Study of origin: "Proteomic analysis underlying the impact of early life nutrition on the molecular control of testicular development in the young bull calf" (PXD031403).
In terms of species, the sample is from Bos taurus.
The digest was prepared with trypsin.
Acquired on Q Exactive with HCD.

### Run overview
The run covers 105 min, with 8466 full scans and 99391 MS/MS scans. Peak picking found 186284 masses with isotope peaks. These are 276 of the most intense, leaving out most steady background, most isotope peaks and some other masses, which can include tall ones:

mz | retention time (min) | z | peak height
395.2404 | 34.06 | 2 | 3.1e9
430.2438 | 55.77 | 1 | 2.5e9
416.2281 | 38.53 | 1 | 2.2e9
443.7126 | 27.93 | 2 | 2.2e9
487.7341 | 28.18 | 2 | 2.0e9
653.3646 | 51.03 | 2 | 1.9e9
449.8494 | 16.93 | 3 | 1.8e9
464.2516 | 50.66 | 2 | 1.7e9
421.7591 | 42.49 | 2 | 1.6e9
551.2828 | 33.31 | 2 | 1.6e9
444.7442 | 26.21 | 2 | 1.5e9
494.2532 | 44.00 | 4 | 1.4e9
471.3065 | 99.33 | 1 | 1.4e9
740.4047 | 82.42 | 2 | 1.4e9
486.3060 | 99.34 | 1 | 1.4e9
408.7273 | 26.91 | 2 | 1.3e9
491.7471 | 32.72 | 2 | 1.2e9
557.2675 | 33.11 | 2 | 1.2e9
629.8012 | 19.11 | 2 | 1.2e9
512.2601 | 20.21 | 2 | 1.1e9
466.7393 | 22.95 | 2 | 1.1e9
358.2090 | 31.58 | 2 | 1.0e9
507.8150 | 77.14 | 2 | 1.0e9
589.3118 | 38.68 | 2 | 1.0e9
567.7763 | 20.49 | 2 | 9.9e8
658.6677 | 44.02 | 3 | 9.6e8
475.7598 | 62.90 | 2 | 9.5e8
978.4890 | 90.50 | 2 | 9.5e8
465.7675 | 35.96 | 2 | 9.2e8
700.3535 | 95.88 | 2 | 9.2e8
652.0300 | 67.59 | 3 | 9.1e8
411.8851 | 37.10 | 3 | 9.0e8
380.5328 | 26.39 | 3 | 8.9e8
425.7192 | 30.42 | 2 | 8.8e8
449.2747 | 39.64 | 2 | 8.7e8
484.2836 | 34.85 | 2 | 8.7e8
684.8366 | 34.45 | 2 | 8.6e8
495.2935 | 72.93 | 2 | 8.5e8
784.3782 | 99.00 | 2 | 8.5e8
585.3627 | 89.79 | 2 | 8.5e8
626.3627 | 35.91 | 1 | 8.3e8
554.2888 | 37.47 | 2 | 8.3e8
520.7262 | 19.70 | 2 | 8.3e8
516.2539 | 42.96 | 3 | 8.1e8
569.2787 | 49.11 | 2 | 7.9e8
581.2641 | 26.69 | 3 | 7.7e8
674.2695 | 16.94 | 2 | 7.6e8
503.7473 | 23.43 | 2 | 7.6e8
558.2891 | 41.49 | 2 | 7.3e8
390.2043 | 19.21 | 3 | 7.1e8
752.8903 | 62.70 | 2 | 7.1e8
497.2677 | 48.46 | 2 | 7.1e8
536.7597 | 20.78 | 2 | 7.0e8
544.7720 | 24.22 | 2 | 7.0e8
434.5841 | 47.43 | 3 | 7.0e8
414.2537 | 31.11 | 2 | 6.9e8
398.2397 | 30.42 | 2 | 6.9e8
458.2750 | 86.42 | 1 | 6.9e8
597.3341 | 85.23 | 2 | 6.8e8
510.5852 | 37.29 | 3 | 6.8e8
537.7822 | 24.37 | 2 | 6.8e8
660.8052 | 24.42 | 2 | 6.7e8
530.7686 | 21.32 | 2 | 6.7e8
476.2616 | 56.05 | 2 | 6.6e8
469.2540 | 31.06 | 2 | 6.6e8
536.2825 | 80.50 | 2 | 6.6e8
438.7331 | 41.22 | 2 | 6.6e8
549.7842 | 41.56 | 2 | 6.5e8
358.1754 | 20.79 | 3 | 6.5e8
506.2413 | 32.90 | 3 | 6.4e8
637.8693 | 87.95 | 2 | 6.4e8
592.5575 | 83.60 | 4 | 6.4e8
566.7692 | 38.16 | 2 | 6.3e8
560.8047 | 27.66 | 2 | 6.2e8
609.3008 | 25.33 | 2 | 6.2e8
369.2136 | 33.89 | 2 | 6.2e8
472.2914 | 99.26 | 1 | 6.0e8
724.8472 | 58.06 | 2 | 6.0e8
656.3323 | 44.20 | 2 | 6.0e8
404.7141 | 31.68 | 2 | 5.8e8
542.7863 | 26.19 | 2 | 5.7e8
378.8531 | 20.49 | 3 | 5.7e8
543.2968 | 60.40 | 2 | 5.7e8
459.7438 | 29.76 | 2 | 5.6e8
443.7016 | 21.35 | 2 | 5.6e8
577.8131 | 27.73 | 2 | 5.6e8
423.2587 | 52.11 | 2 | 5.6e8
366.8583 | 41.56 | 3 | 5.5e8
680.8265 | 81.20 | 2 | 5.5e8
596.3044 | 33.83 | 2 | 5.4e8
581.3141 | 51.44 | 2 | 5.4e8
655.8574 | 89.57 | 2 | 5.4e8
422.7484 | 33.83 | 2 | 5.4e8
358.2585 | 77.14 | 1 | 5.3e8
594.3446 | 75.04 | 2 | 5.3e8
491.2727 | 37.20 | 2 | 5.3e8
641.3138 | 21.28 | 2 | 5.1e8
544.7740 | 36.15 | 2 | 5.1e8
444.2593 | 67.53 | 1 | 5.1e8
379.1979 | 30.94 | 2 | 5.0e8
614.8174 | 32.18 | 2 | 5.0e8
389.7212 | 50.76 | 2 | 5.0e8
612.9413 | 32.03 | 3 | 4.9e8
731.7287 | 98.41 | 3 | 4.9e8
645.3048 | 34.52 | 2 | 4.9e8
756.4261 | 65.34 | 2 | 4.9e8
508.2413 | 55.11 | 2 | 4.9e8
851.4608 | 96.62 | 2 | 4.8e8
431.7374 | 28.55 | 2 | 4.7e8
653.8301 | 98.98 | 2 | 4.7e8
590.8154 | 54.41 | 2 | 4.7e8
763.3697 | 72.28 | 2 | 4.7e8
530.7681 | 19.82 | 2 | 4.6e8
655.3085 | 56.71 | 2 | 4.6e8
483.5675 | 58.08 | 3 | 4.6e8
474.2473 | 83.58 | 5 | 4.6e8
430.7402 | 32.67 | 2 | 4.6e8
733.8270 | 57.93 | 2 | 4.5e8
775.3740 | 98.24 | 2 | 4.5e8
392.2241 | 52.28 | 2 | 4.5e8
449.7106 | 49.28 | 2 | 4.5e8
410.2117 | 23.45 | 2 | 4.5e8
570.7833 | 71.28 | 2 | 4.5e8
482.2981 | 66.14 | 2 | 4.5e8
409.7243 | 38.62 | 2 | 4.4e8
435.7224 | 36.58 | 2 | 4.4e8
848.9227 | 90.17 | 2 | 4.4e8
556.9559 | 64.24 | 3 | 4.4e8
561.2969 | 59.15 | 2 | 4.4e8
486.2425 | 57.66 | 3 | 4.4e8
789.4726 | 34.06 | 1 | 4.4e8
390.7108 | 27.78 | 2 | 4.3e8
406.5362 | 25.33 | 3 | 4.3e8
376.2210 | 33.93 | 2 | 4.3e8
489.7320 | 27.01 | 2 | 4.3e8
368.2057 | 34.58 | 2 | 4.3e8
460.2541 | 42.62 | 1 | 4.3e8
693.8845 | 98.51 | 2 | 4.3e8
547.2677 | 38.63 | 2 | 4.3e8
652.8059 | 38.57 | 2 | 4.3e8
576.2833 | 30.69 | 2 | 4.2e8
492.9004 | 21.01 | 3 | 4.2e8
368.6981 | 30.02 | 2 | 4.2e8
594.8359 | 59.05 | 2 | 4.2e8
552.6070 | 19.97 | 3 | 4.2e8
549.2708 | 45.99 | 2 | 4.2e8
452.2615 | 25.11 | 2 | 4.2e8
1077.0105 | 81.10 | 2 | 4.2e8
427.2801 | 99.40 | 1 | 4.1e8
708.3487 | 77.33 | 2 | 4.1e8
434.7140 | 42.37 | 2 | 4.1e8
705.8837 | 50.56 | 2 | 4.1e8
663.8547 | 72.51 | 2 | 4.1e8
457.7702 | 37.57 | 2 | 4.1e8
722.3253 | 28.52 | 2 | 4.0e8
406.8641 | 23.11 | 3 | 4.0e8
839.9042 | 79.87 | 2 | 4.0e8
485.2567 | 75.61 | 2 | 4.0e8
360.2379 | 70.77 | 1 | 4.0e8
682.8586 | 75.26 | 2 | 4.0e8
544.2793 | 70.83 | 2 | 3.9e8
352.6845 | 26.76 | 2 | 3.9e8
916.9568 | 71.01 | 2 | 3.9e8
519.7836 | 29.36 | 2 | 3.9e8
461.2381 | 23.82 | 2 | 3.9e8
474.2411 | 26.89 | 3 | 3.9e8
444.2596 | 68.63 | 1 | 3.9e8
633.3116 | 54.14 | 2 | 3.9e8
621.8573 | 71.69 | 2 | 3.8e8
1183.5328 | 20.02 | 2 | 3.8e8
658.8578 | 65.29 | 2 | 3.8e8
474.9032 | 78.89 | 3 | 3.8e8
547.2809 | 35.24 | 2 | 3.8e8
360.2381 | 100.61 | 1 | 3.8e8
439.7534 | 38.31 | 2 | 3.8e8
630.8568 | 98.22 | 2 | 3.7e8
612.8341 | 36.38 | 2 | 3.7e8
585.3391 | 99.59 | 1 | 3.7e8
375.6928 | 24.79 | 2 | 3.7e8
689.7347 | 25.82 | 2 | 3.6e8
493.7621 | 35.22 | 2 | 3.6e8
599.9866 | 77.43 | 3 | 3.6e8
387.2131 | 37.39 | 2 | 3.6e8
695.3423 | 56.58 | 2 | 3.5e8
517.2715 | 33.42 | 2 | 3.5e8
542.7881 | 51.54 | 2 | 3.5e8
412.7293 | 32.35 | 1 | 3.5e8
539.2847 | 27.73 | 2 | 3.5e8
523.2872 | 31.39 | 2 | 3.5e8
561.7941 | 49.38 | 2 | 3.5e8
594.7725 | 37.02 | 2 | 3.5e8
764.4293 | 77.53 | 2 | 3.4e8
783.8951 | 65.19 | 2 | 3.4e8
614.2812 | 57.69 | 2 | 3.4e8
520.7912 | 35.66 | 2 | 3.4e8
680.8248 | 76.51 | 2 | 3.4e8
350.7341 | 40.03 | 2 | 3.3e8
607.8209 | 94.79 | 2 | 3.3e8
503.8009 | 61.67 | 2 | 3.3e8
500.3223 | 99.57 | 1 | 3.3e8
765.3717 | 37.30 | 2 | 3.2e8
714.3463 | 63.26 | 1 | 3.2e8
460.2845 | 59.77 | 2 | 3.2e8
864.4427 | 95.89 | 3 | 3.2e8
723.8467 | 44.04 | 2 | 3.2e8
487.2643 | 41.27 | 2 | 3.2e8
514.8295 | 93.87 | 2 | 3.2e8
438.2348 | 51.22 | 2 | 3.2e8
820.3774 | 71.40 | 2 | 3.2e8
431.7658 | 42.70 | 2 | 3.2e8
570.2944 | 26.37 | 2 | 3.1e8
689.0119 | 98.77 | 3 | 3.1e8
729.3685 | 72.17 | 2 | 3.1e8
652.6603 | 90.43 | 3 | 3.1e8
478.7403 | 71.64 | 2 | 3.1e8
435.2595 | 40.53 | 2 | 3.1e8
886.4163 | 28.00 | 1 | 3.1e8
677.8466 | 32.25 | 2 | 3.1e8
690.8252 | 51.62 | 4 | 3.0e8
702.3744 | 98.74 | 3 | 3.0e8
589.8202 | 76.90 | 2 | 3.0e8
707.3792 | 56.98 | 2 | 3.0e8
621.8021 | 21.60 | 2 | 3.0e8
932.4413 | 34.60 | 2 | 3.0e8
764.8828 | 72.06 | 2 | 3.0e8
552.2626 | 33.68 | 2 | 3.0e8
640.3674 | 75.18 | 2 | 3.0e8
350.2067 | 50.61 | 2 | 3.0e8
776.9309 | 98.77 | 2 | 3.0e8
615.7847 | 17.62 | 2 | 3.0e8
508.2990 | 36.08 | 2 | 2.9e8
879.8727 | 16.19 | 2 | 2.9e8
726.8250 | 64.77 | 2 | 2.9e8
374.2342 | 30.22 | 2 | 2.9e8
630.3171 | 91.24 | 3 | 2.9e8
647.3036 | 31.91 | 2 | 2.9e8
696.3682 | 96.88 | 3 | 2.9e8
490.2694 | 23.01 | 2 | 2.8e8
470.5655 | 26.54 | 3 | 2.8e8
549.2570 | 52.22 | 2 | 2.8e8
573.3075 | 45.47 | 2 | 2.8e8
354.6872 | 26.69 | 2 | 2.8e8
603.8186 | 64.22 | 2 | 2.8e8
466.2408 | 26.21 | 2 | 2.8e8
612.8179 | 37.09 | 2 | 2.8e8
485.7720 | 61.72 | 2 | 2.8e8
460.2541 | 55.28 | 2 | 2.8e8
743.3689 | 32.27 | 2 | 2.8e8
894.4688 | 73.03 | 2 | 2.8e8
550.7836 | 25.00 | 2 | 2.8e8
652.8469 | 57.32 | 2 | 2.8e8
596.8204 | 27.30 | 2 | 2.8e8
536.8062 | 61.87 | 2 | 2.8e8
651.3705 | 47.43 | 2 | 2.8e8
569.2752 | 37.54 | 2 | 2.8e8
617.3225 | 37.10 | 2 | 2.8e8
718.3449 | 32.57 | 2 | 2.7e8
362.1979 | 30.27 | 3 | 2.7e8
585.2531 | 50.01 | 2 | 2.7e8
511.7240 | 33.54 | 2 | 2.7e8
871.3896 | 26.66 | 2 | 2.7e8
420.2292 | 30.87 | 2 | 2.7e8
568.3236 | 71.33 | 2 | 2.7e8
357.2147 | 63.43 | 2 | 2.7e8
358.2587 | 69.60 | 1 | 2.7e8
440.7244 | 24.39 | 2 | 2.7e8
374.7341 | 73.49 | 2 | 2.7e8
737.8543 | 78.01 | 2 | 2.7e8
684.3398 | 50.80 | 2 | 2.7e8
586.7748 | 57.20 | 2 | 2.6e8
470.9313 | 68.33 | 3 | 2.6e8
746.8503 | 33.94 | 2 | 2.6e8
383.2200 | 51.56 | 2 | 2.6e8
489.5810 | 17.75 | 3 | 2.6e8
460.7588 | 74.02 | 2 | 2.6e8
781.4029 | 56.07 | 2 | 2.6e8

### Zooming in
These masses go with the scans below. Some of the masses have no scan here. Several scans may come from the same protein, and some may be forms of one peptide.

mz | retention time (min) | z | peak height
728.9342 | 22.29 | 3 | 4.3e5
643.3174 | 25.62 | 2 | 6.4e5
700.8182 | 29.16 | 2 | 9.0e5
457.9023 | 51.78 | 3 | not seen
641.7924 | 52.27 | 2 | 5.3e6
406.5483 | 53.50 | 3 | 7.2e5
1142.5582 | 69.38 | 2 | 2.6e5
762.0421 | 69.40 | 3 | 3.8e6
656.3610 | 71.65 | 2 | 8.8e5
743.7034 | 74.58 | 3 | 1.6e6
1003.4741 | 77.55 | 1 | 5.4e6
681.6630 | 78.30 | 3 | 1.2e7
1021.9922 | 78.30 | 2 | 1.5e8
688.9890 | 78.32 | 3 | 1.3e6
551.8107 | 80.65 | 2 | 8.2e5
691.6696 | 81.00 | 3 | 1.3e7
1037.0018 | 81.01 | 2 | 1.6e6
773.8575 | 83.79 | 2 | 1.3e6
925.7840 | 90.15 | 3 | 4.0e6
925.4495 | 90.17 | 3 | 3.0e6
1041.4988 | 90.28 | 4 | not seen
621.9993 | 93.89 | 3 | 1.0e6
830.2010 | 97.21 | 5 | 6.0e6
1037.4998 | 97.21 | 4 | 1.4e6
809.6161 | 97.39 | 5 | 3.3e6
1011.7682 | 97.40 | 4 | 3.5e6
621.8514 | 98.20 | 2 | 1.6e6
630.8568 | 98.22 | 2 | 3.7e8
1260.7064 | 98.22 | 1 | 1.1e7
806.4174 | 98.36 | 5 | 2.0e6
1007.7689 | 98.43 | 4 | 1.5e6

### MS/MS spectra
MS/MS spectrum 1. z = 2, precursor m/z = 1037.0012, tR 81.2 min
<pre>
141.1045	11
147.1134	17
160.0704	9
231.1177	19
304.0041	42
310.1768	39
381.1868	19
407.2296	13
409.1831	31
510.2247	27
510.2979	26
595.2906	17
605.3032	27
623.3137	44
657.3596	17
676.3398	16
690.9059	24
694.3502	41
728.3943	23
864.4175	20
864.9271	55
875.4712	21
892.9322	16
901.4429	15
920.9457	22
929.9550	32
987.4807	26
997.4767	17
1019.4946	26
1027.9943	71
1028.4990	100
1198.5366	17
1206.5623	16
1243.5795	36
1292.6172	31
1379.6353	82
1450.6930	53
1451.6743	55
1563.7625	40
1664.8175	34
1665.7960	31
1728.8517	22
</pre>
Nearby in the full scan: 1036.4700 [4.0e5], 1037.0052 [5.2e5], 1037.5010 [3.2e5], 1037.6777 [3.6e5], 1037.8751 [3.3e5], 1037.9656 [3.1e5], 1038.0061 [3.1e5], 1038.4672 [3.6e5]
Assignment: VDGHTLASSNTDFAFSLYK (99%)
What each peak is:
1028.50: prec-NH3²⁺
1379.64: y12
1027.99: prec-H2O²⁺
1450.69: y13
623.31: b6
694.35: b7
1563.76: y14
310.18: y2
1664.82: y15
929.96: y17²⁺
1292.62: y11
409.18: b4
605.30: b6-H2O
510.22: b5
510.30: y4
987.48: y18²⁺
728.39: y6
920.95: y17-H2O²⁺
875.47: y7
381.19: a4
147.11: y1
1198.54: b12
657.36: y5
676.34: b7-H2O
892.93: y16-NH3²⁺
901.44: y16²⁺

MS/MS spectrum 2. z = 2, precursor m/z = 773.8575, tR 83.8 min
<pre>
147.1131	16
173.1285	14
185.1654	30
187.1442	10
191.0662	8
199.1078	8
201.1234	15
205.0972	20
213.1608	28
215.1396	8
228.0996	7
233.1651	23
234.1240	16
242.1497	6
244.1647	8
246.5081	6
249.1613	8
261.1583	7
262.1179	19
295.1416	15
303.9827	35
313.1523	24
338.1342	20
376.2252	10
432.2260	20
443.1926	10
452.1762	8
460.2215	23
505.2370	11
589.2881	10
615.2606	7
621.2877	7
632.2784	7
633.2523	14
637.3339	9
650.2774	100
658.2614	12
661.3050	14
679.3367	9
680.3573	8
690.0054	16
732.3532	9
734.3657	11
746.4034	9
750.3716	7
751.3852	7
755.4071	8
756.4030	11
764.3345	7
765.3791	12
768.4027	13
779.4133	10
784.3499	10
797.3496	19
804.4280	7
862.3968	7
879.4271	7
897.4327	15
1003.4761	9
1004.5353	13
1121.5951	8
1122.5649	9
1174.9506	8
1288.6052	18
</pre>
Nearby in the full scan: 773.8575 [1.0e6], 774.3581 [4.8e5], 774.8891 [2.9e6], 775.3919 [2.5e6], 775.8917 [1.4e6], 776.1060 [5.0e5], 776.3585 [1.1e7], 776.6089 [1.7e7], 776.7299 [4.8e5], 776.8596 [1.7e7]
Assignment: VLYSSEAFPTNFGD (99%)
What each peak is:
650.28: y6
185.17: a2
213.16: b2
313.15: internal PTN
460.22: internal FPTN
338.13: y3
797.35: y7
897.43: b8
295.14: internal PTN-H2O
633.25: y6-NH3
376.23: b3
732.35: b7-H2O
679.34: b6
452.18: y4
191.07: y2
879.43: b8-H2O
750.37: b7
632.28: y6-H2O

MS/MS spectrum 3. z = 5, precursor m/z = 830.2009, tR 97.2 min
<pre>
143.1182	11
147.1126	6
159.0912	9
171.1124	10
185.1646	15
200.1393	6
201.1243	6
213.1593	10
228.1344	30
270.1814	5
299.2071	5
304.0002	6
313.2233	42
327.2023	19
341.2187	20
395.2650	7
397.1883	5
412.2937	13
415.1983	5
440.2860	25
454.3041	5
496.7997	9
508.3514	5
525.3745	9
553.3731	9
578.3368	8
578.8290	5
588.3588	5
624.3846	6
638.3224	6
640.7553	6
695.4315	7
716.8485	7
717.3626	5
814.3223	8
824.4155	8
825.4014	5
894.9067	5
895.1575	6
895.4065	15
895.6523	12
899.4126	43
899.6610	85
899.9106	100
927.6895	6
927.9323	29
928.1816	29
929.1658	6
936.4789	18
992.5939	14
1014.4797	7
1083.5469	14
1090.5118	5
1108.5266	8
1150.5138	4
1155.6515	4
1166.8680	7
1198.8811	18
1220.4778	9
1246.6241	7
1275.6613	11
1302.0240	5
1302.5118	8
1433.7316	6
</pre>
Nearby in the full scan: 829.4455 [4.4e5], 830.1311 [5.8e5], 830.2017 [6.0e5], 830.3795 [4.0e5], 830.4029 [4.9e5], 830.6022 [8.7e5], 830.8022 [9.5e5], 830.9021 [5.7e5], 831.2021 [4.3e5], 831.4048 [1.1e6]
Assignment: LGGIVLPNDGQC(cam)HLENDVYTMSHYYDYPSIAHLVQK (90%)
What each peak is:
313.22: a4
228.13: b3
440.29: b5
341.22: b4
327.20: internal GGIV
1198.88: y30³⁺
992.59: y9
412.29: a5
143.12: a2
171.11: b2
553.37: b6
525.37: a6
496.80: y9²⁺
578.34: y10²⁺
1108.53: y18²⁺
695.43: y6
147.11: y1
200.14: a3
624.38: y5
1433.73: y12
270.18: internal GIV
717.36: y12²⁺
1155.65: y10

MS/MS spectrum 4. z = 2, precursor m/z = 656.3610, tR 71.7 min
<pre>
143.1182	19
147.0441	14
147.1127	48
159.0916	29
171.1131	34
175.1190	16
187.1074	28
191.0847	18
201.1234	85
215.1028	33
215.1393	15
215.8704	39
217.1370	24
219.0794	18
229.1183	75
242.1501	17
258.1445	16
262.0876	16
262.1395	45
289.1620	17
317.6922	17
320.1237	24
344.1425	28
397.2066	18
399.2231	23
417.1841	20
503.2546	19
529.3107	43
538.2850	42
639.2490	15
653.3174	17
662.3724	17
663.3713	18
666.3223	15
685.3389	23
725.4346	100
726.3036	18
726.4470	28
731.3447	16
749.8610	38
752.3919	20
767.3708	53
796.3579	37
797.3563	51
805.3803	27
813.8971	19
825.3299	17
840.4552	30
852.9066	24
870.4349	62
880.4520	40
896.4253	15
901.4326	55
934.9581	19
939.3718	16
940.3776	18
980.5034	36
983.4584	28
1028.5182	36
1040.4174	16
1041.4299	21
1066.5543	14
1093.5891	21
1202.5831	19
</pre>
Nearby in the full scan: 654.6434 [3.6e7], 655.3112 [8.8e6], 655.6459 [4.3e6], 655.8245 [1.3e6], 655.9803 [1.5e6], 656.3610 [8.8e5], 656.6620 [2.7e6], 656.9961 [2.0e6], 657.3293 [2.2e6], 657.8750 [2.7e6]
Assignment: AVLGMDPVPGSIR (99%)
What each peak is:
725.43: y7
529.31: y5
880.45: b9
1028.52: y10
171.11: b2
840.46: y8
143.12: a2
175.12: y1
666.32: b7-H2O

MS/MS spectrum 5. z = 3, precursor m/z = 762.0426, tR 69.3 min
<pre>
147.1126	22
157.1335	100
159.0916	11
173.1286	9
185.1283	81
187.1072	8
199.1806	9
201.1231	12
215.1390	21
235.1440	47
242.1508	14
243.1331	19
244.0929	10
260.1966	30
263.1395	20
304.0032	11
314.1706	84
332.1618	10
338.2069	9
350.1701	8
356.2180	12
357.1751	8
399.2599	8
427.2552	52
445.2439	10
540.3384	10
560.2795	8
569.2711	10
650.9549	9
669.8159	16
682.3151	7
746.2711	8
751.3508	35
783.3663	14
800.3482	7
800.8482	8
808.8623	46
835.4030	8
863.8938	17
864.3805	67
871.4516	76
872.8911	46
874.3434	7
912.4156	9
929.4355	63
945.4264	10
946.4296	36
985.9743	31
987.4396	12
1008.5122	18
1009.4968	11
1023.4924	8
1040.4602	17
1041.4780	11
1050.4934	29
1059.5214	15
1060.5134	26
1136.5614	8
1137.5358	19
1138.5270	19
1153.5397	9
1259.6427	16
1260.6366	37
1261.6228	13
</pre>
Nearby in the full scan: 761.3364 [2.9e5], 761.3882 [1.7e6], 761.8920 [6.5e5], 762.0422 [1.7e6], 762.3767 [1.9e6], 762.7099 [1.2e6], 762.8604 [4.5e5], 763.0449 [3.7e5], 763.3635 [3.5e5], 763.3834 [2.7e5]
Assignment: AIELLQDYSDQHPENAAEIK (99%)
What each peak is:
157.13: a2
314.17: b3
185.13: b2
871.45: y8
864.38: y15-NH3²⁺
929.44: y16²⁺
427.26: b4
872.89: y15²⁺
808.86: y14²⁺
751.35: y13²⁺
985.97: y17²⁺
260.20: y2
1050.49: y18²⁺
147.11: y1
215.14: internal IE-CO
243.13: internal IE
1008.51: y9
863.89: y15-H2O²⁺
669.82: y12²⁺
242.15: internal LQ
356.22: internal IEL
244.09: internal QD
540.34: b5
338.21: internal IEL-H2O
357.18: internal LQD
399.26: a4
560.28: y10-NH3²⁺
1136.56: y10
800.85: y14-NH3²⁺ 13C
800.35: y14-NH3²⁺

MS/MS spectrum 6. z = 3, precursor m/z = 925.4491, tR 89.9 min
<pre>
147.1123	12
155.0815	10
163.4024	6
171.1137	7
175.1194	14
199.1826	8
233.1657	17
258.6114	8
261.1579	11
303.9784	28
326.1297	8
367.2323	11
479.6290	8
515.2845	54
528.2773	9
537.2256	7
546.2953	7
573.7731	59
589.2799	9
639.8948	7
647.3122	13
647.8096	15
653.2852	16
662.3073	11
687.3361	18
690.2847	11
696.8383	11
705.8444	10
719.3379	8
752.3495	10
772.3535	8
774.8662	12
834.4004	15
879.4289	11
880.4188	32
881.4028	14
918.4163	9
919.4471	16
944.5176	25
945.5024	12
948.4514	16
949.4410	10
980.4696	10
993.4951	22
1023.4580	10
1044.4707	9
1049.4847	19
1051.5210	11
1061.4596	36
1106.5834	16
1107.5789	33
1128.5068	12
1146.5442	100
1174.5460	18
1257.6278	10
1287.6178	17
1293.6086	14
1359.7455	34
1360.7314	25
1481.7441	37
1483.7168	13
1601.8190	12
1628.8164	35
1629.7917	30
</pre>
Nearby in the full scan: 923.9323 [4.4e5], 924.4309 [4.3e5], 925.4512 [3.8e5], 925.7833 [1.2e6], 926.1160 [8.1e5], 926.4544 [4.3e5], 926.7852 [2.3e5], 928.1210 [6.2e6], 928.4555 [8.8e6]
Assignment: FIEDARVLYSSEAFPTNFGDPEAAK (99%)
What each peak is:
1146.54: y11
573.77: y11²⁺
515.28: y5
1481.74: b13
1628.82: b14
1107.58: b9
944.52: b8
1049.48: y10
687.34: y7
233.17: a2
919.45: prec-H2O³⁺
948.45: y9
647.81: y12²⁺ 13C
834.40: y8
1293.61: y12
647.31: y12²⁺
147.11: y1
261.16: b2
696.84: b12-H2O²⁺
705.84: b12²⁺

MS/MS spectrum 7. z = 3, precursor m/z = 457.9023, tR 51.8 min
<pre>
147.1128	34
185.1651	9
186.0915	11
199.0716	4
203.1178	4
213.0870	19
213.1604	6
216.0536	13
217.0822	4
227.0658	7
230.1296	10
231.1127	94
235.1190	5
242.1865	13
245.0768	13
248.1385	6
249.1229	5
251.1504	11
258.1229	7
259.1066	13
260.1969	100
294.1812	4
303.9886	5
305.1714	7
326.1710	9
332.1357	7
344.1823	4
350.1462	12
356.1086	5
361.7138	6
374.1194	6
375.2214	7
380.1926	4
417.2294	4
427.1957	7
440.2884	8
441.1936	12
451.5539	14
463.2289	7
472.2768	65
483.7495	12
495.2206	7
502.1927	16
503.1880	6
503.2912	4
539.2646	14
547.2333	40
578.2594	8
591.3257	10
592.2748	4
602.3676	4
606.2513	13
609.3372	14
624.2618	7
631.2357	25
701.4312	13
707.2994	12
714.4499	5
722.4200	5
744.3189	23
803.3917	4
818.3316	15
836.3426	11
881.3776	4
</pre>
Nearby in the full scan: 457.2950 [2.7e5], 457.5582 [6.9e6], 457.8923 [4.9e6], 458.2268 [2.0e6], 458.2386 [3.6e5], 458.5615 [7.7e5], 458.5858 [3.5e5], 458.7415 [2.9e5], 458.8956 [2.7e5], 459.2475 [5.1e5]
Assignment: (pyro)-QLKQQLEDMQK (90%)
What each peak is:
147.11: y1
609.34: b5
483.75: b8²⁺
591.33: b5-H2O
305.17: b5²⁺
361.71: b6²⁺
722.42: b6
417.23: b7-H2O²⁺

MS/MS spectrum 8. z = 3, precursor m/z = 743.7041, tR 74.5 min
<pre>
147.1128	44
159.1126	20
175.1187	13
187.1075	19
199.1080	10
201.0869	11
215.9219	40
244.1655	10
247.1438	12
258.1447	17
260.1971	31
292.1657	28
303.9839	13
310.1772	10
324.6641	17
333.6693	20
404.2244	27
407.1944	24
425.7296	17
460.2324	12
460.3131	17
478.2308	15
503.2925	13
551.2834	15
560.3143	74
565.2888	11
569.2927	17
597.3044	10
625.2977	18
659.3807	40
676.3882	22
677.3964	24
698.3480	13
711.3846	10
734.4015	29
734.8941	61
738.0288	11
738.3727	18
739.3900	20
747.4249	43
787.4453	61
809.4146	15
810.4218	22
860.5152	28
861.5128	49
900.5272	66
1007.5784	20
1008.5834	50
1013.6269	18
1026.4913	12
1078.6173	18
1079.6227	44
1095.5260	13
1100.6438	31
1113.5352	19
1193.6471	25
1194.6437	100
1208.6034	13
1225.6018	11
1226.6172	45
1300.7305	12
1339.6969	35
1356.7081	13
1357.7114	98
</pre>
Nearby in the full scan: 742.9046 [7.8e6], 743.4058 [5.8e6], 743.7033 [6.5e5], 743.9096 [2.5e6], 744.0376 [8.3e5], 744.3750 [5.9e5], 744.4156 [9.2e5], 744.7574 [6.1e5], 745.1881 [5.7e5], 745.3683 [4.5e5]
Against scan 1, the neutral mass is about 156.10 Da heavier. Recurring here: that scan's y1 and y2. Moved by the same mass: that scan's b4 to 565.29 (b5 here).
Assignment: RVDGHTLASSNTDFAFSLYK (90%)
What each peak is:
147.11: y1
333.67: b6²⁺
324.66: b6-H2O²⁺
425.73: b8²⁺
565.29: b5
738.03: prec-NH3³⁺
310.18: y2
Likely also present: KYDAFLASESLIK (2+), giving y2 260.20, b2 292.17, b3 407.19, y4 460.31, b4 478.23, b5 625.30, y6 676.39, y7 747.42, b7 809.41, y9 1007.58, y10 1078.62, y11 1193.65, b11 1225.60, y12 1356.71

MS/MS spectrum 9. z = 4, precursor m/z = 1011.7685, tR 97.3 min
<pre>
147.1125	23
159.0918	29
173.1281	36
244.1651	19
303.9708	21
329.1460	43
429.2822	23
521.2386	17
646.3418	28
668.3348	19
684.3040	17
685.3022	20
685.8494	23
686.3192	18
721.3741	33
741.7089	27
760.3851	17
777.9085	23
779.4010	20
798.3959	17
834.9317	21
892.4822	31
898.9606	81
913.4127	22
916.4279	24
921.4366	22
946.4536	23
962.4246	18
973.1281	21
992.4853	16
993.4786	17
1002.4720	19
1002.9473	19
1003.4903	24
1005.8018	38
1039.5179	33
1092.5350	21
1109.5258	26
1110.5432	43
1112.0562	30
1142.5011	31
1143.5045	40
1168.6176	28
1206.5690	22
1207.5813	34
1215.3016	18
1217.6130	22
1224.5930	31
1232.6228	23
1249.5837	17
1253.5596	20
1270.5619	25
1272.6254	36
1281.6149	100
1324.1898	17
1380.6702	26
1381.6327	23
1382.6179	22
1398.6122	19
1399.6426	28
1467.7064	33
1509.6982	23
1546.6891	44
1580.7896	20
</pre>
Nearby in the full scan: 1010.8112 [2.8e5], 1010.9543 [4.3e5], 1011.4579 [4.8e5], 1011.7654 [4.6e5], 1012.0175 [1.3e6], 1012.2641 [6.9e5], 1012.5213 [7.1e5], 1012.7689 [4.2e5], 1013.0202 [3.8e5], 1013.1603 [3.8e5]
Assignment: EIHHSFQHLLQALNQPSNQLQLSVGNAM(ox)FVQEELK (99%)
What each peak is:
1281.61: y11
898.96: b15²⁺
1110.54: y9
1207.58: y10-NH3
1039.52: y8
721.37: b12²⁺
1467.71: y13
892.48: y7
1224.59: y10
1112.06: b19²⁺
1168.62: b20²⁺
646.34: y5
741.71: b19³⁺
1380.67: y12
147.11: y1
685.85: b11²⁺
777.91: b13²⁺
1232.62: b21²⁺
1217.61: y11-CH4SO
1206.57: y10-H2O
1092.54: y9-H2O
834.93: b14²⁺
1580.79: y14
779.40: b20³⁺
668.33: internal PSNQLQ
1324.19: b23-NH3²⁺

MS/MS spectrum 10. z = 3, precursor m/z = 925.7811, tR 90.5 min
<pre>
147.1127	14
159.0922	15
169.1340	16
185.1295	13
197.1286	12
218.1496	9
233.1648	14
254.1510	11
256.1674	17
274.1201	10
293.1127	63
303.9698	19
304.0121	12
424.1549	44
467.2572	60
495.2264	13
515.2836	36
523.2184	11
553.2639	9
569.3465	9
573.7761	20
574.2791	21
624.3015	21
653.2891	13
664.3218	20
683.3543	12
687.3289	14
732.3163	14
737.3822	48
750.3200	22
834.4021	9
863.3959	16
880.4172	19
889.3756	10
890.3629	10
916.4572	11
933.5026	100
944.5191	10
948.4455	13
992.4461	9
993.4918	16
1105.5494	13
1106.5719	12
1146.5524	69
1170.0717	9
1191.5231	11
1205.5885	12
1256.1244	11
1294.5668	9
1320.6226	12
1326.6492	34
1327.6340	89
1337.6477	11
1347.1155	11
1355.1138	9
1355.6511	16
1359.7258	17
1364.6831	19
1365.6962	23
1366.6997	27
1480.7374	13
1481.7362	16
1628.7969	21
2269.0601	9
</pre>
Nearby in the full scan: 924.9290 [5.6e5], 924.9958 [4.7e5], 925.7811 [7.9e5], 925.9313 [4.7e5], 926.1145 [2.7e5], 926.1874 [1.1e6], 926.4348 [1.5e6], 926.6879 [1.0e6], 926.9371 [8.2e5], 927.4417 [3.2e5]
Assignment: FIEDARVLYSSEAFPTNFGDPEAAK at M+1 (90%)
What each peak is:
1146.55: y11
515.28: y5
574.28: y11²⁺ 13C
1628.80: b14
573.78: y11²⁺
1481.74: b13
233.16: a2
147.11: y1
687.33: y7
948.45: y9
944.52: b8
834.40: y8
218.15: y2
1170.07: b21-H2O²⁺

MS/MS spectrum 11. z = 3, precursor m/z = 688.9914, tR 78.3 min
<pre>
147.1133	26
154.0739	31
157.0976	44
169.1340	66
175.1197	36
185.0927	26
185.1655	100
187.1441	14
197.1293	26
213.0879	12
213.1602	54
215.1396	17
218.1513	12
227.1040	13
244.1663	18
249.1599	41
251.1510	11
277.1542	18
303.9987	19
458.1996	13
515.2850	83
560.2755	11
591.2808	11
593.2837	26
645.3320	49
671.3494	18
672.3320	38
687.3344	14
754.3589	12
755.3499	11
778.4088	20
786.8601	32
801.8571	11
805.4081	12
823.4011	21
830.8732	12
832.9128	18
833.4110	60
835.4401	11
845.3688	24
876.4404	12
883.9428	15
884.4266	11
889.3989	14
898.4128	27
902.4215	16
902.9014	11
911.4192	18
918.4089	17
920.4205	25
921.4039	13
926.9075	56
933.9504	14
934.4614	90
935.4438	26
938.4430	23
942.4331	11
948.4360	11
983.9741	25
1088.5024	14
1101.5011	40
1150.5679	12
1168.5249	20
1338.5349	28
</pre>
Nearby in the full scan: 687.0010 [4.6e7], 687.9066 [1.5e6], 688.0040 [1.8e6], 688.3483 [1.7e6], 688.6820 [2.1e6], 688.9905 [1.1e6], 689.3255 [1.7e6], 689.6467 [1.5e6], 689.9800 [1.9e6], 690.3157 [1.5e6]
Assignment: VLYSSEAFPTNFGDPEAAK + a sodium ion in place of a proton (+21.982 Da) (site open) (40%)
What each peak is:
185.17: a2
515.29: y5
926.91: y17²⁺
213.16: b2
147.11: y1
845.37: y16²⁺
687.33: y7
218.15: y2
801.86: y15²⁺
948.44: y9

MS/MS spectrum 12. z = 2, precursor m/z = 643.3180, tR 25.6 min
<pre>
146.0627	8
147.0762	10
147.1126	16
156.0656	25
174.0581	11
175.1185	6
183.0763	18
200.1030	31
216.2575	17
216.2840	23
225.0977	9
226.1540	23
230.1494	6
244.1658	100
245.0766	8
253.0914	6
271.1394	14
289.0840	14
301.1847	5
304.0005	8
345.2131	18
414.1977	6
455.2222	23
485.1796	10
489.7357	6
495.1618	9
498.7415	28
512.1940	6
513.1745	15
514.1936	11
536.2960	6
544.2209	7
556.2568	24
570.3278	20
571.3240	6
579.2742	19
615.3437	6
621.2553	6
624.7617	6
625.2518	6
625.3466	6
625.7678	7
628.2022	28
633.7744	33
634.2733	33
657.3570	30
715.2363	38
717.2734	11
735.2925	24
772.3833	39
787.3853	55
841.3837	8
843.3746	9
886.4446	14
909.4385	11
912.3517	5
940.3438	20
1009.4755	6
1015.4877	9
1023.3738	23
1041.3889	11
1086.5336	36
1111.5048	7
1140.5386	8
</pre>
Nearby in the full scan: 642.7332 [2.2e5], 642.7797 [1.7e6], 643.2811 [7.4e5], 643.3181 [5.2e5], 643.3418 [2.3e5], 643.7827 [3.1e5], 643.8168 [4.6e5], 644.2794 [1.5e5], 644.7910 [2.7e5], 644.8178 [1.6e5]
Assignment: AQAEVPTESEPK (99%)
What each peak is:
244.17: y2
787.39: y7
1086.53: y10
200.10: b2
226.15: y2-H2O
579.27: b6-NH3
183.08: b2-NH3
147.11: y1
271.14: b3
886.44: y8
1015.49: y9
544.22: internal PTESE

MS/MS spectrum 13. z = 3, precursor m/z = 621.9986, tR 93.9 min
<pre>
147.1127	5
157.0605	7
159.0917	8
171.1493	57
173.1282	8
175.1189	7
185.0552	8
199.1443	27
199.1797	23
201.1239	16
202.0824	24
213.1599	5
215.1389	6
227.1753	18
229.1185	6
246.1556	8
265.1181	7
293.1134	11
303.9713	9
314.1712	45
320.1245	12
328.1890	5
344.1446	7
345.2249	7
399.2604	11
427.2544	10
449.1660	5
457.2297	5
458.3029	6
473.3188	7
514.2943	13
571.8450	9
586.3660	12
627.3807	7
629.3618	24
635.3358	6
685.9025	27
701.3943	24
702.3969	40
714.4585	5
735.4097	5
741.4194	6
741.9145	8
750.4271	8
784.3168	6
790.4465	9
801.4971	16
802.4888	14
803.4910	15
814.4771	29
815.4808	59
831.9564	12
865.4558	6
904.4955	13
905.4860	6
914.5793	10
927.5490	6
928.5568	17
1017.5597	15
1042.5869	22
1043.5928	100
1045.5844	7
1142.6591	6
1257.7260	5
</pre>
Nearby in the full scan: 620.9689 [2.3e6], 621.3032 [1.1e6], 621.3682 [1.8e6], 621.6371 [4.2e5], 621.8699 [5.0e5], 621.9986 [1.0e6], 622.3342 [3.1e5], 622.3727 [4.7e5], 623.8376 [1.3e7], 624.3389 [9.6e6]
Assignment: SNYELN(deam)DILSQLGIRK (98%)
What each peak is:
685.90: y12²⁺
202.08: b2
629.36: y11²⁺
801.50: y7
831.96: y14²⁺
914.58: y8
571.85: y10²⁺
750.43: y13²⁺
741.91: y13-NH3²⁺
185.06: b2-NH3
473.32: y4
741.42: y13-H2O²⁺
1257.73: y11
714.46: y6
147.11: y1

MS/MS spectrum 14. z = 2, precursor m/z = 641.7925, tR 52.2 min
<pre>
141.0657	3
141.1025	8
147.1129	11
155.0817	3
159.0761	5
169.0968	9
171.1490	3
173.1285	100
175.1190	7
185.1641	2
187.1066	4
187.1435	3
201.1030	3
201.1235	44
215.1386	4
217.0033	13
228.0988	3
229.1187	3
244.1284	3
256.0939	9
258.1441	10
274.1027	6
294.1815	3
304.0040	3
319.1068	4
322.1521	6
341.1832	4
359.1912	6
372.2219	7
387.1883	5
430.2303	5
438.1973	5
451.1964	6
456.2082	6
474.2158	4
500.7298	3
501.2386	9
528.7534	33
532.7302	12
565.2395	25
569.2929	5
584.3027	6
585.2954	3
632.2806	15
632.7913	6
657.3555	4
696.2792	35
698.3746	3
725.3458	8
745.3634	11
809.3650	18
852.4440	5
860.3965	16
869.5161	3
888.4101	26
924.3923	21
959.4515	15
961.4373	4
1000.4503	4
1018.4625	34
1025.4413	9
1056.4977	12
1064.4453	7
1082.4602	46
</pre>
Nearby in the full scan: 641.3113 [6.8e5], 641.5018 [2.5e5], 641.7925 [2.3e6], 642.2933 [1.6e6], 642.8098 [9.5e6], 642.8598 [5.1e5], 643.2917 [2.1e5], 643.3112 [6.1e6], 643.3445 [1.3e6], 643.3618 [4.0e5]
Assignment: SLGTDLMNEM(ox)R (99%)
What each peak is:
173.13: a2
1082.46: y9
201.12: b2
696.28: y5
1018.46: y9-CH4SO
565.24: y4
924.39: y7
809.37: y6
860.40: y7-CH4SO
632.28: y5-CH4SO
532.73: y9-H2O²⁺
745.36: y6-CH4SO
258.14: b3
501.24: y4-CH4SO
1025.44: y8
256.09: internal GTD-H2O
1064.45: y9-H2O
175.12: y1
322.15: y2
359.19: b4
274.10: internal GTD
451.20: y3
456.21: b5-H2O
632.79: prec-H2O²⁺
569.29: b6-H2O
159.08: internal GT
387.19: internal LGTD
961.44: b9
341.18: b4-H2O
474.22: b5
141.07: internal GT-H2O
229.12: internal DL

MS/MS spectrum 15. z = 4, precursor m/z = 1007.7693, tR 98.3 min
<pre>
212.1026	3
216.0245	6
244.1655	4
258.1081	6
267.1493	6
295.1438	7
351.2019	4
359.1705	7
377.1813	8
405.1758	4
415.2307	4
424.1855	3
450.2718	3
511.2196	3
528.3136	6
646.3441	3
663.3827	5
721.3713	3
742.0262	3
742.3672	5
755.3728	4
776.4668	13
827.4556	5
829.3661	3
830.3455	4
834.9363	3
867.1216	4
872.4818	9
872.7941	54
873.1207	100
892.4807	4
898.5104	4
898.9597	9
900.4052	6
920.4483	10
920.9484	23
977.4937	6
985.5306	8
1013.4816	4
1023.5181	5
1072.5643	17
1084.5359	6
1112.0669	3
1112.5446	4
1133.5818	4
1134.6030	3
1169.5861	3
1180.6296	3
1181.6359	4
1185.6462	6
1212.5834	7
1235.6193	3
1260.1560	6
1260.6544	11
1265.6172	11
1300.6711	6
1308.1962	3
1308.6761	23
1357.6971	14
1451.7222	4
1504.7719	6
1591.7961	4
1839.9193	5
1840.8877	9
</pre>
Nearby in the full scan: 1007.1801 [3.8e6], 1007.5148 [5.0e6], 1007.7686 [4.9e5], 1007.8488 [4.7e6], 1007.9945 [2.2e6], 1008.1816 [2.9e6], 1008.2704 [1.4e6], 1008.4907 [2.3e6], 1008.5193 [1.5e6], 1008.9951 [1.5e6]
Compared with scan 9, the neutral mass is about 16.00 Da lighter. The peaks in common include that scan's b12²⁺, b14²⁺, b15²⁺, b19²⁺, y5 and y7. Moved by the same mass: that scan's y8 to 1023.52, y11 to 1265.62, y13 to 1451.72.
Assignment: EIHHSFQHLLQALNQPSNQLQLSVGNAMFVQEELK (90%)
What each peak is:
1265.62: y11
898.96: b15²⁺
1023.52: y8
892.48: y7
1451.72: y13
1112.07: b19²⁺
721.37: b12²⁺
834.94: b14²⁺
646.34: y5

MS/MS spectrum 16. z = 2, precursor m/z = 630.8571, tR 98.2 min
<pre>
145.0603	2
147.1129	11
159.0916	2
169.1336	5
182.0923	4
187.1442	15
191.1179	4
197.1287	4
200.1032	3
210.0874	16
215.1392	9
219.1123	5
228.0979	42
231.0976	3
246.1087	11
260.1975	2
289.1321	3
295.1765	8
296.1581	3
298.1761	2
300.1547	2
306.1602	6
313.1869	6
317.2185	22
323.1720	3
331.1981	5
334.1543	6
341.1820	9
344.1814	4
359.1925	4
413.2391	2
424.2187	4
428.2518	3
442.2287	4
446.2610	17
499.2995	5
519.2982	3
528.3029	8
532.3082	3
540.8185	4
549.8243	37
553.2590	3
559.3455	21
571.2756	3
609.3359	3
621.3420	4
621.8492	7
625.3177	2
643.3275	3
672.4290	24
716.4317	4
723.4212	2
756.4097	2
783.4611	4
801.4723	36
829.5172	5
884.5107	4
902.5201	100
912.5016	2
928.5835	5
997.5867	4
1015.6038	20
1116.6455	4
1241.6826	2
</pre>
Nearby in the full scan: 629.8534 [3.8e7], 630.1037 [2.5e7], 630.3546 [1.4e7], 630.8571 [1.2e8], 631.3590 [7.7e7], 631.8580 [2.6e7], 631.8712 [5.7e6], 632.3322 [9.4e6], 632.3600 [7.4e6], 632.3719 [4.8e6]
Assignment: GSTLTEILEGLK (99%)
What each peak is:
902.52: y8
228.10: b3-H2O
549.82: y10-H2O²⁺
801.47: y7
672.43: y6
317.22: y3
559.35: y5
1015.60: y9
446.26: y4
187.14: internal TL-CO
246.11: b3
147.11: y1
341.18: b4-H2O
215.14: internal TL
621.85: prec-H2O²⁺
331.20: a4
499.30: y9-H2O²⁺
783.46: y7-H2O
1116.65: y10
359.19: b4
197.13: internal TL-H2O
442.23: b5-H2O
344.18: internal LTE
884.51: y8-H2O
997.59: y9-H2O
428.25: y4-H2O
571.28: b6-H2O
231.10: internal TE
300.15: internal LEG
145.06: b2
260.20: y2
413.24: internal ILEG

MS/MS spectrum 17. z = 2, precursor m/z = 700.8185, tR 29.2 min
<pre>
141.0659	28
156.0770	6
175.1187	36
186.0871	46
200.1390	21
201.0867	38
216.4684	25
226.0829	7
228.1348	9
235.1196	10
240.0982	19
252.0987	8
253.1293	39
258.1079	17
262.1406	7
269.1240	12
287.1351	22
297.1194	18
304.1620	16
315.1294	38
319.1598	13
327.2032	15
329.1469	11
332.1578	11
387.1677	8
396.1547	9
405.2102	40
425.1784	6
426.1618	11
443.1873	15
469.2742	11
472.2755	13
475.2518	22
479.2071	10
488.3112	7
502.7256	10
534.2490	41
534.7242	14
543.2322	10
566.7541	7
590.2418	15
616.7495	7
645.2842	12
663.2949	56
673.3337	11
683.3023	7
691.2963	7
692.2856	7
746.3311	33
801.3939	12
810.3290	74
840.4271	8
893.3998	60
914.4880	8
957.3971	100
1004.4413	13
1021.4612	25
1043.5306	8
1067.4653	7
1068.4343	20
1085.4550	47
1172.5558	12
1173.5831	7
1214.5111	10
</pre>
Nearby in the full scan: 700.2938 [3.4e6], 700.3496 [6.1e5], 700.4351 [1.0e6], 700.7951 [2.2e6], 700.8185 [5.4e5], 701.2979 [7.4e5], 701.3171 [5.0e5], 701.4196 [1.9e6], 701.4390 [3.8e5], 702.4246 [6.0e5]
Assignment: ENSTESTVNSVPH (90%)
What each peak is:
253.13: y2
235.12: y2-H2O
840.43: y8
226.08: b2-H2O
156.08: y1
Likely also present: GGAEQFM(ox)EETER (2+), giving y1 175.12, b3 186.09, y2 304.16, b4 315.13, y3 405.21, b5 443.19, y4 534.25, y5 663.29, y6 810.33, y7 957.40, y8 1085.46

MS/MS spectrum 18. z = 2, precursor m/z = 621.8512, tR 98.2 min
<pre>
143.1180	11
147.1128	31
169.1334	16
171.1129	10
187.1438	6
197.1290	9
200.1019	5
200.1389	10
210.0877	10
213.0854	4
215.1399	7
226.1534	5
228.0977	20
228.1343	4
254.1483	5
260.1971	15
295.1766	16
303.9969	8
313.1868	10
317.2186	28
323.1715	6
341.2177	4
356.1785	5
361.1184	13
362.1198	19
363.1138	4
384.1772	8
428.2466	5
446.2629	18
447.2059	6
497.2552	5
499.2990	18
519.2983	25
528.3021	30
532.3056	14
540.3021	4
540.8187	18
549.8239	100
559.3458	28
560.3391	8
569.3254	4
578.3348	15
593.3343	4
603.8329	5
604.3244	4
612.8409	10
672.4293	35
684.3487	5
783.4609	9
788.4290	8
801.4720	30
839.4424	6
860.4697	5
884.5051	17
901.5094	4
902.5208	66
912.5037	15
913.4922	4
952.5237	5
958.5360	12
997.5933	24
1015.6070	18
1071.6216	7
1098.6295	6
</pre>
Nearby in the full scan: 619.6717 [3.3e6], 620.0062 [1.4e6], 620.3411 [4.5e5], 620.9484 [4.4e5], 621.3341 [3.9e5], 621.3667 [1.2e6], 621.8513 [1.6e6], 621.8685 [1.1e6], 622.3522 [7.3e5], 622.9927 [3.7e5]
Against scan 16, the neutral mass is about 18.01 Da lighter. The peaks in common include that scan's y2, y3, y4, y5, y6, y7, y8 and y9. Moved by the same mass: that scan's b3 to 228.10.
Assignment: GST(-h2o)LTEILEGLK (80%) or GS(-h2o)TLTEILEGLK (10%)
Same sequence; the site is what is uncertain.
What each peak is for the leading candidate:
549.82: y10²⁺
902.52: y8
672.43: y6
147.11: y1
801.47: y7
317.22: y3
559.35: y5
997.59: y9-H2O
228.10: b3
1015.61: y9
446.26: y4
540.82: y10-H2O²⁺
499.30: y9-H2O²⁺
884.51: y8-H2O
169.13: internal T(-h2o)L-CO
260.20: y2
143.12: internal GL-CO
171.11: internal GL
612.84: prec-H2O²⁺
210.09: b3-H2O
783.46: y7-H2O
197.13: internal T(-h2o)L
215.14: internal LT
187.14: internal LT-CO
323.17: b4-H2O
200.10: a3
428.25: y4-H2O
593.33: y11²⁺

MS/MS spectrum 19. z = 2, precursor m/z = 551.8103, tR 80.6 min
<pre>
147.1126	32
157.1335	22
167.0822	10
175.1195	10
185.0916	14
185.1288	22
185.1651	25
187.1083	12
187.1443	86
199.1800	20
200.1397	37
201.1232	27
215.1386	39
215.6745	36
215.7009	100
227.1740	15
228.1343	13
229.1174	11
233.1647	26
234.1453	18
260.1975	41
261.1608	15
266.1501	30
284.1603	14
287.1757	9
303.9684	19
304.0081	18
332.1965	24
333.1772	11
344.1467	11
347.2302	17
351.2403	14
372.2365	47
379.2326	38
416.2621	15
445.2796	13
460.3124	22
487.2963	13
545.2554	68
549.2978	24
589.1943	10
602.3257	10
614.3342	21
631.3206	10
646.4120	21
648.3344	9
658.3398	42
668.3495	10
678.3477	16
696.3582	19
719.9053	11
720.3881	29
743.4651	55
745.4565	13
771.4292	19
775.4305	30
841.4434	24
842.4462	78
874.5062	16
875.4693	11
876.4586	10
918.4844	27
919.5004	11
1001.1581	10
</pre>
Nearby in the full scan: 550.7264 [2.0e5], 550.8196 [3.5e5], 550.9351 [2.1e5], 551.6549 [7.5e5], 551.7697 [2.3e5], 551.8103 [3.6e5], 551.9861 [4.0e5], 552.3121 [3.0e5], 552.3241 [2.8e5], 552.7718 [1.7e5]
Assignment: ALFILPDEGK (99%)
What each peak is:
545.26: y5
658.34: y6
147.11: y1
918.48: y8
332.20: b3
157.13: a2
185.13: b2
771.43: y7
445.28: b4
187.11: y2-NH3
333.18: y3

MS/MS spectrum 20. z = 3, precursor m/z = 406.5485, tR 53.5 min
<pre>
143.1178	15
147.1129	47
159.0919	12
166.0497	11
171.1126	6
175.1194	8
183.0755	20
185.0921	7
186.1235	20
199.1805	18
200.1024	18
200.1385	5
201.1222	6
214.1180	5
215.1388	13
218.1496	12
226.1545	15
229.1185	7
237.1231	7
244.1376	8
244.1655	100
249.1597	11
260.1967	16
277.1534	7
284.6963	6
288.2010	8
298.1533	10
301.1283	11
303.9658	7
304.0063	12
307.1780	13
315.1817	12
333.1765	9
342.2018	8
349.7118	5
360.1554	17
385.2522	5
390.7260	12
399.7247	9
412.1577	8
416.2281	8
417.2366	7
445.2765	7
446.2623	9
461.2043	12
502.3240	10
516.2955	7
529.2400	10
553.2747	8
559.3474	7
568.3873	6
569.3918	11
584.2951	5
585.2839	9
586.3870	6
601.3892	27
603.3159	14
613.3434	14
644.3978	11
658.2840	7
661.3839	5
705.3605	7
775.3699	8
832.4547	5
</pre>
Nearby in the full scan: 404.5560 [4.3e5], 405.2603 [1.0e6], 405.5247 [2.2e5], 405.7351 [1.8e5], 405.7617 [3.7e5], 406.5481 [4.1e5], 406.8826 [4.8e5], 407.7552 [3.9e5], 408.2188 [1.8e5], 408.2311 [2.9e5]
Assignment: AQWKTPFDPK (99%)
What each peak is:
244.17: y2
147.11: y1
183.08: b2-NH3
200.10: b2
360.16: internal PFD
226.15: y2-H2O
603.32: y5
159.09: imm W
461.20: internal TPFD
416.23: internal WKT
832.45: y7

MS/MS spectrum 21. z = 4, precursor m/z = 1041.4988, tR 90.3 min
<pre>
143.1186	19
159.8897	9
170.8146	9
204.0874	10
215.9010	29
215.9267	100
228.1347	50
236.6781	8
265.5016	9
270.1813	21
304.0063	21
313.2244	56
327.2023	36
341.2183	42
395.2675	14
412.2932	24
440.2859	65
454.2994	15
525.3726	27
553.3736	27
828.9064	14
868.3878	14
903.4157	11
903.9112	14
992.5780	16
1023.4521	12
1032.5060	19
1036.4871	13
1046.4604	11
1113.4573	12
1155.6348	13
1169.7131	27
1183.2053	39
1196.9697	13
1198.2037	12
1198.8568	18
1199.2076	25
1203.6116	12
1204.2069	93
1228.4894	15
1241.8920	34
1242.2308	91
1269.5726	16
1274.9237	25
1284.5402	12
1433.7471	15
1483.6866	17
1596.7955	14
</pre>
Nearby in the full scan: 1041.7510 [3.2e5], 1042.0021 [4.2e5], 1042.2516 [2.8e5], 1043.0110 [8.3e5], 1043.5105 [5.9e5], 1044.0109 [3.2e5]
Against scan 3, this peptide measures about 16.00 Da heavier. Shared peaks include scan 3's b3, b4, b5, b6, y9, y10 and y12. Shifted by that mass, divided by the ion's charge: that scan's y30³⁺ to 1204.21.
Assignment: LGGIVLPNDGQC(cam)HLENDVYTM(ox)SHYYDYPSIAHLVQK (60%)
What each peak is:
1204.21: y30³⁺
1242.23: y31³⁺ 13C
440.29: b5
313.22: a4
228.13: b3
341.22: b4
327.20: internal GGIV
1241.89: y31³⁺
525.37: a6
553.37: b6
1274.92: y32³⁺
412.29: a5
270.18: internal GIV
143.12: a2
992.58: y9
1433.75: y12
1596.80: y13
1155.63: y10

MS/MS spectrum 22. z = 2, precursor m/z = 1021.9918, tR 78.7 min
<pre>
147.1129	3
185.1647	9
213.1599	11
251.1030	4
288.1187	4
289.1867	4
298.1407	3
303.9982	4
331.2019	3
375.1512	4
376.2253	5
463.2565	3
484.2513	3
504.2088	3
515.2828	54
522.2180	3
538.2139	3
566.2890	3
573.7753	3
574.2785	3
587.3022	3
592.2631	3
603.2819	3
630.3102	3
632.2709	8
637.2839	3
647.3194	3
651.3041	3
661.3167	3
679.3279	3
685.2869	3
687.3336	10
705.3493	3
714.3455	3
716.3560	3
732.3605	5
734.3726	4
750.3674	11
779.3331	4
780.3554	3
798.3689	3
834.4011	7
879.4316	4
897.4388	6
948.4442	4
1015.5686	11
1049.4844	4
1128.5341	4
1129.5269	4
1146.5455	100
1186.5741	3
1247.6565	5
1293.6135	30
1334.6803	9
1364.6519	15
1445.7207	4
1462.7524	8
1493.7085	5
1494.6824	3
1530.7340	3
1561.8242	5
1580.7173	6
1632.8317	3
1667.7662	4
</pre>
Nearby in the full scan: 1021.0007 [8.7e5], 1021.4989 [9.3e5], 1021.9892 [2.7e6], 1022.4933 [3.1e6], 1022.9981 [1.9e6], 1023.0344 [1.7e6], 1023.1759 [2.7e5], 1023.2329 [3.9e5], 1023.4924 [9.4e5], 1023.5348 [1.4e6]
Compared with scan 2, the neutral mass is about 496.27 Da heavier. Recurring here: scan 2's b2, b3, b6, b7 and b8. Shifted by that mass: that scan's y2 to 687.33 (y7 here), y3 to 834.40 (y8 here), y4 to 948.44 (y9 here), y6 to 1146.55 (y11 here), y7 to 1293.61 (y12 here).
Assignment: VLYSSEAFPTNFGDPEAAK (99%)
What each peak is:
1146.55: y11
515.28: y5
1293.61: y12
1364.65: y13
213.16: b2
750.37: b7
687.33: y7
185.16: a2
632.27: internal PTNFGD
834.40: y8
897.44: b8
1580.72: y15
732.36: b7-H2O
376.23: b3
1493.71: y14
1667.77: y16
289.19: y3
1129.53: y11-NH3
1128.53: y11-H2O
879.43: b8-H2O
948.44: y9
1049.48: y10
288.12: internal SEA
375.15: internal SSEA
251.10: internal YS
679.33: b6
661.32: b6-H2O
463.26: b4
147.11: y1
630.31: y6
298.14: internal PEA
574.28: y11²⁺ 13C
573.78: y11²⁺

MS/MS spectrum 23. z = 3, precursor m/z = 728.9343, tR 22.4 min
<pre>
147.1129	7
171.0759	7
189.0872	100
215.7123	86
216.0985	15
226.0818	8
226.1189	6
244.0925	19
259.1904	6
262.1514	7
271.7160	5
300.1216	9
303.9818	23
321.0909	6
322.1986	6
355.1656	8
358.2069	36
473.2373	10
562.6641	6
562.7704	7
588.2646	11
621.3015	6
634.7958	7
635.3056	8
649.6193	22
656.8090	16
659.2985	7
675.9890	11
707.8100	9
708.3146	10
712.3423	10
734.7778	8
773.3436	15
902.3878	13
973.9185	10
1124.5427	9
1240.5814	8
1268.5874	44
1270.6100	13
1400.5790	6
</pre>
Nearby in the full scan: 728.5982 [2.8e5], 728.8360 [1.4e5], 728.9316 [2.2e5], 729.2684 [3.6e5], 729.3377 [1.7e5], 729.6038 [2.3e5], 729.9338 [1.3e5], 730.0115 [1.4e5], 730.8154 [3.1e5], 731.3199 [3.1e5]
Assignment: unidentified

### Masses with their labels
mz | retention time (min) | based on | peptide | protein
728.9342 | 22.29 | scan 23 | not assigned | -
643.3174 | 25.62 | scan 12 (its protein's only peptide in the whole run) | AQAEVPTESEPK | KTI12 (rests on one peptide)
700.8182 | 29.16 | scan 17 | ENSTESTVNSVPH | TRMT10A
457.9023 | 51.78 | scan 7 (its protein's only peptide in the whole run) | (pyro)-QLKQQLEDMQK | PROX1 (rests on one peptide)
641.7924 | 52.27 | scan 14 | SLGTDLMNEM(ox)R | ITGB1
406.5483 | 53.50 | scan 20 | AQWKTPFDPK | SERPINA3-1 (or a close relative)
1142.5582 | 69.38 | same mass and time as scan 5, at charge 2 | AIELLQDYSDQHPENAAEIK | SRP72
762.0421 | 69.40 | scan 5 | AIELLQDYSDQHPENAAEIK | SRP72
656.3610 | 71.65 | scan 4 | AVLGMDPVPGSIR | MVD
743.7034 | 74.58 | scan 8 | RVDGHTLASSNTDFAFSLYK | SERPINA3-1 (or a close relative)
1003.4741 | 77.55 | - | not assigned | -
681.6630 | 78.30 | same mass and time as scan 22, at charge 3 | VLYSSEAFPTNFGDPEAAK | a variant or close relative of SERPINA3-1
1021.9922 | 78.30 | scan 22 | VLYSSEAFPTNFGDPEAAK | a variant or close relative of SERPINA3-1
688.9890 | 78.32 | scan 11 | VLYSSEAFPTNFGDPEAAK and a sodium ion in place of a proton (+21.982 Da), position not fixed by the fragments (only a guess) | a variant or close relative of SERPINA3-1, if the peptide is right
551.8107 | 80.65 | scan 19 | ALFILPDEGK | SERPINA3-1 (or a close relative)
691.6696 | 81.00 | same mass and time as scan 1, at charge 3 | VDGHTLASSNTDFAFSLYK | SERPINA3-1 (or a close relative)
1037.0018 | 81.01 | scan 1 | VDGHTLASSNTDFAFSLYK | SERPINA3-1 (or a close relative)
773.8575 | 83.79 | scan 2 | VLYSSEAFPTNFGD | a variant or close relative of SERPINA3-1
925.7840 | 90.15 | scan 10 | FIEDARVLYSSEAFPTNFGDPEAAK at M+1 | a variant or close relative of SERPINA3-1
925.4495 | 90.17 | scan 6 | FIEDARVLYSSEAFPTNFGDPEAAK | a variant or close relative of SERPINA3-1
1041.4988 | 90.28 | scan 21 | LGGIVLPNDGQC(cam)HLENDVYTM(ox)SHYYDYPSIAHLVQK (uncertain) | ITGB1, if the peptide is right
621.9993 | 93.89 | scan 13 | SNYELN(deam)DILSQLGIRK | SERPINA3-1 (or a close relative)
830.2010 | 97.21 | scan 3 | LGGIVLPNDGQC(cam)HLENDVYTMSHYYDYPSIAHLVQK | ITGB1
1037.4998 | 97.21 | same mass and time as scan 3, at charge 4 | LGGIVLPNDGQC(cam)HLENDVYTMSHYYDYPSIAHLVQK | ITGB1
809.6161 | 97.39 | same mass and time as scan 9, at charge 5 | EIHHSFQHLLQALNQPSNQLQLSVGNAM(ox)FVQEELK | SERPINA3-1 (or a close relative)
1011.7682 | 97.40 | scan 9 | EIHHSFQHLLQALNQPSNQLQLSVGNAM(ox)FVQEELK | SERPINA3-1 (or a close relative)
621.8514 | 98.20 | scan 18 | GST(-h2o)LTEILEGLK (site uncertain) | SERPINA3-1 (or a close relative)
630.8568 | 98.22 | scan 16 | GSTLTEILEGLK | SERPINA3-1 (or a close relative)
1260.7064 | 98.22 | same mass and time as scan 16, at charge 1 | GSTLTEILEGLK | SERPINA3-1 (or a close relative)
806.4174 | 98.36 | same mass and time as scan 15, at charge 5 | EIHHSFQHLLQALNQPSNQLQLSVGNAMFVQEELK | SERPINA3-1 (or a close relative)
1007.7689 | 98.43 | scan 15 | EIHHSFQHLLQALNQPSNQLQLSVGNAMFVQEELK | SERPINA3-1 (or a close relative)

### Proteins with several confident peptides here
- Scans 1, 2, 6, 8, 9, 10, 13, 15, 16, 18, 19, 20 and 22: 10 peptides of Serpin A3-1 (SERPINA3-1, Q9TTE1) or of its close relatives. Scan 11 may belong here too.
- Scans 3 and 14: 2 peptides of Integrin beta-1 (ITGB1, P53712). These scans cover residues 164-174 and 290-325 of its 798 residues. Scan 21 may belong here too.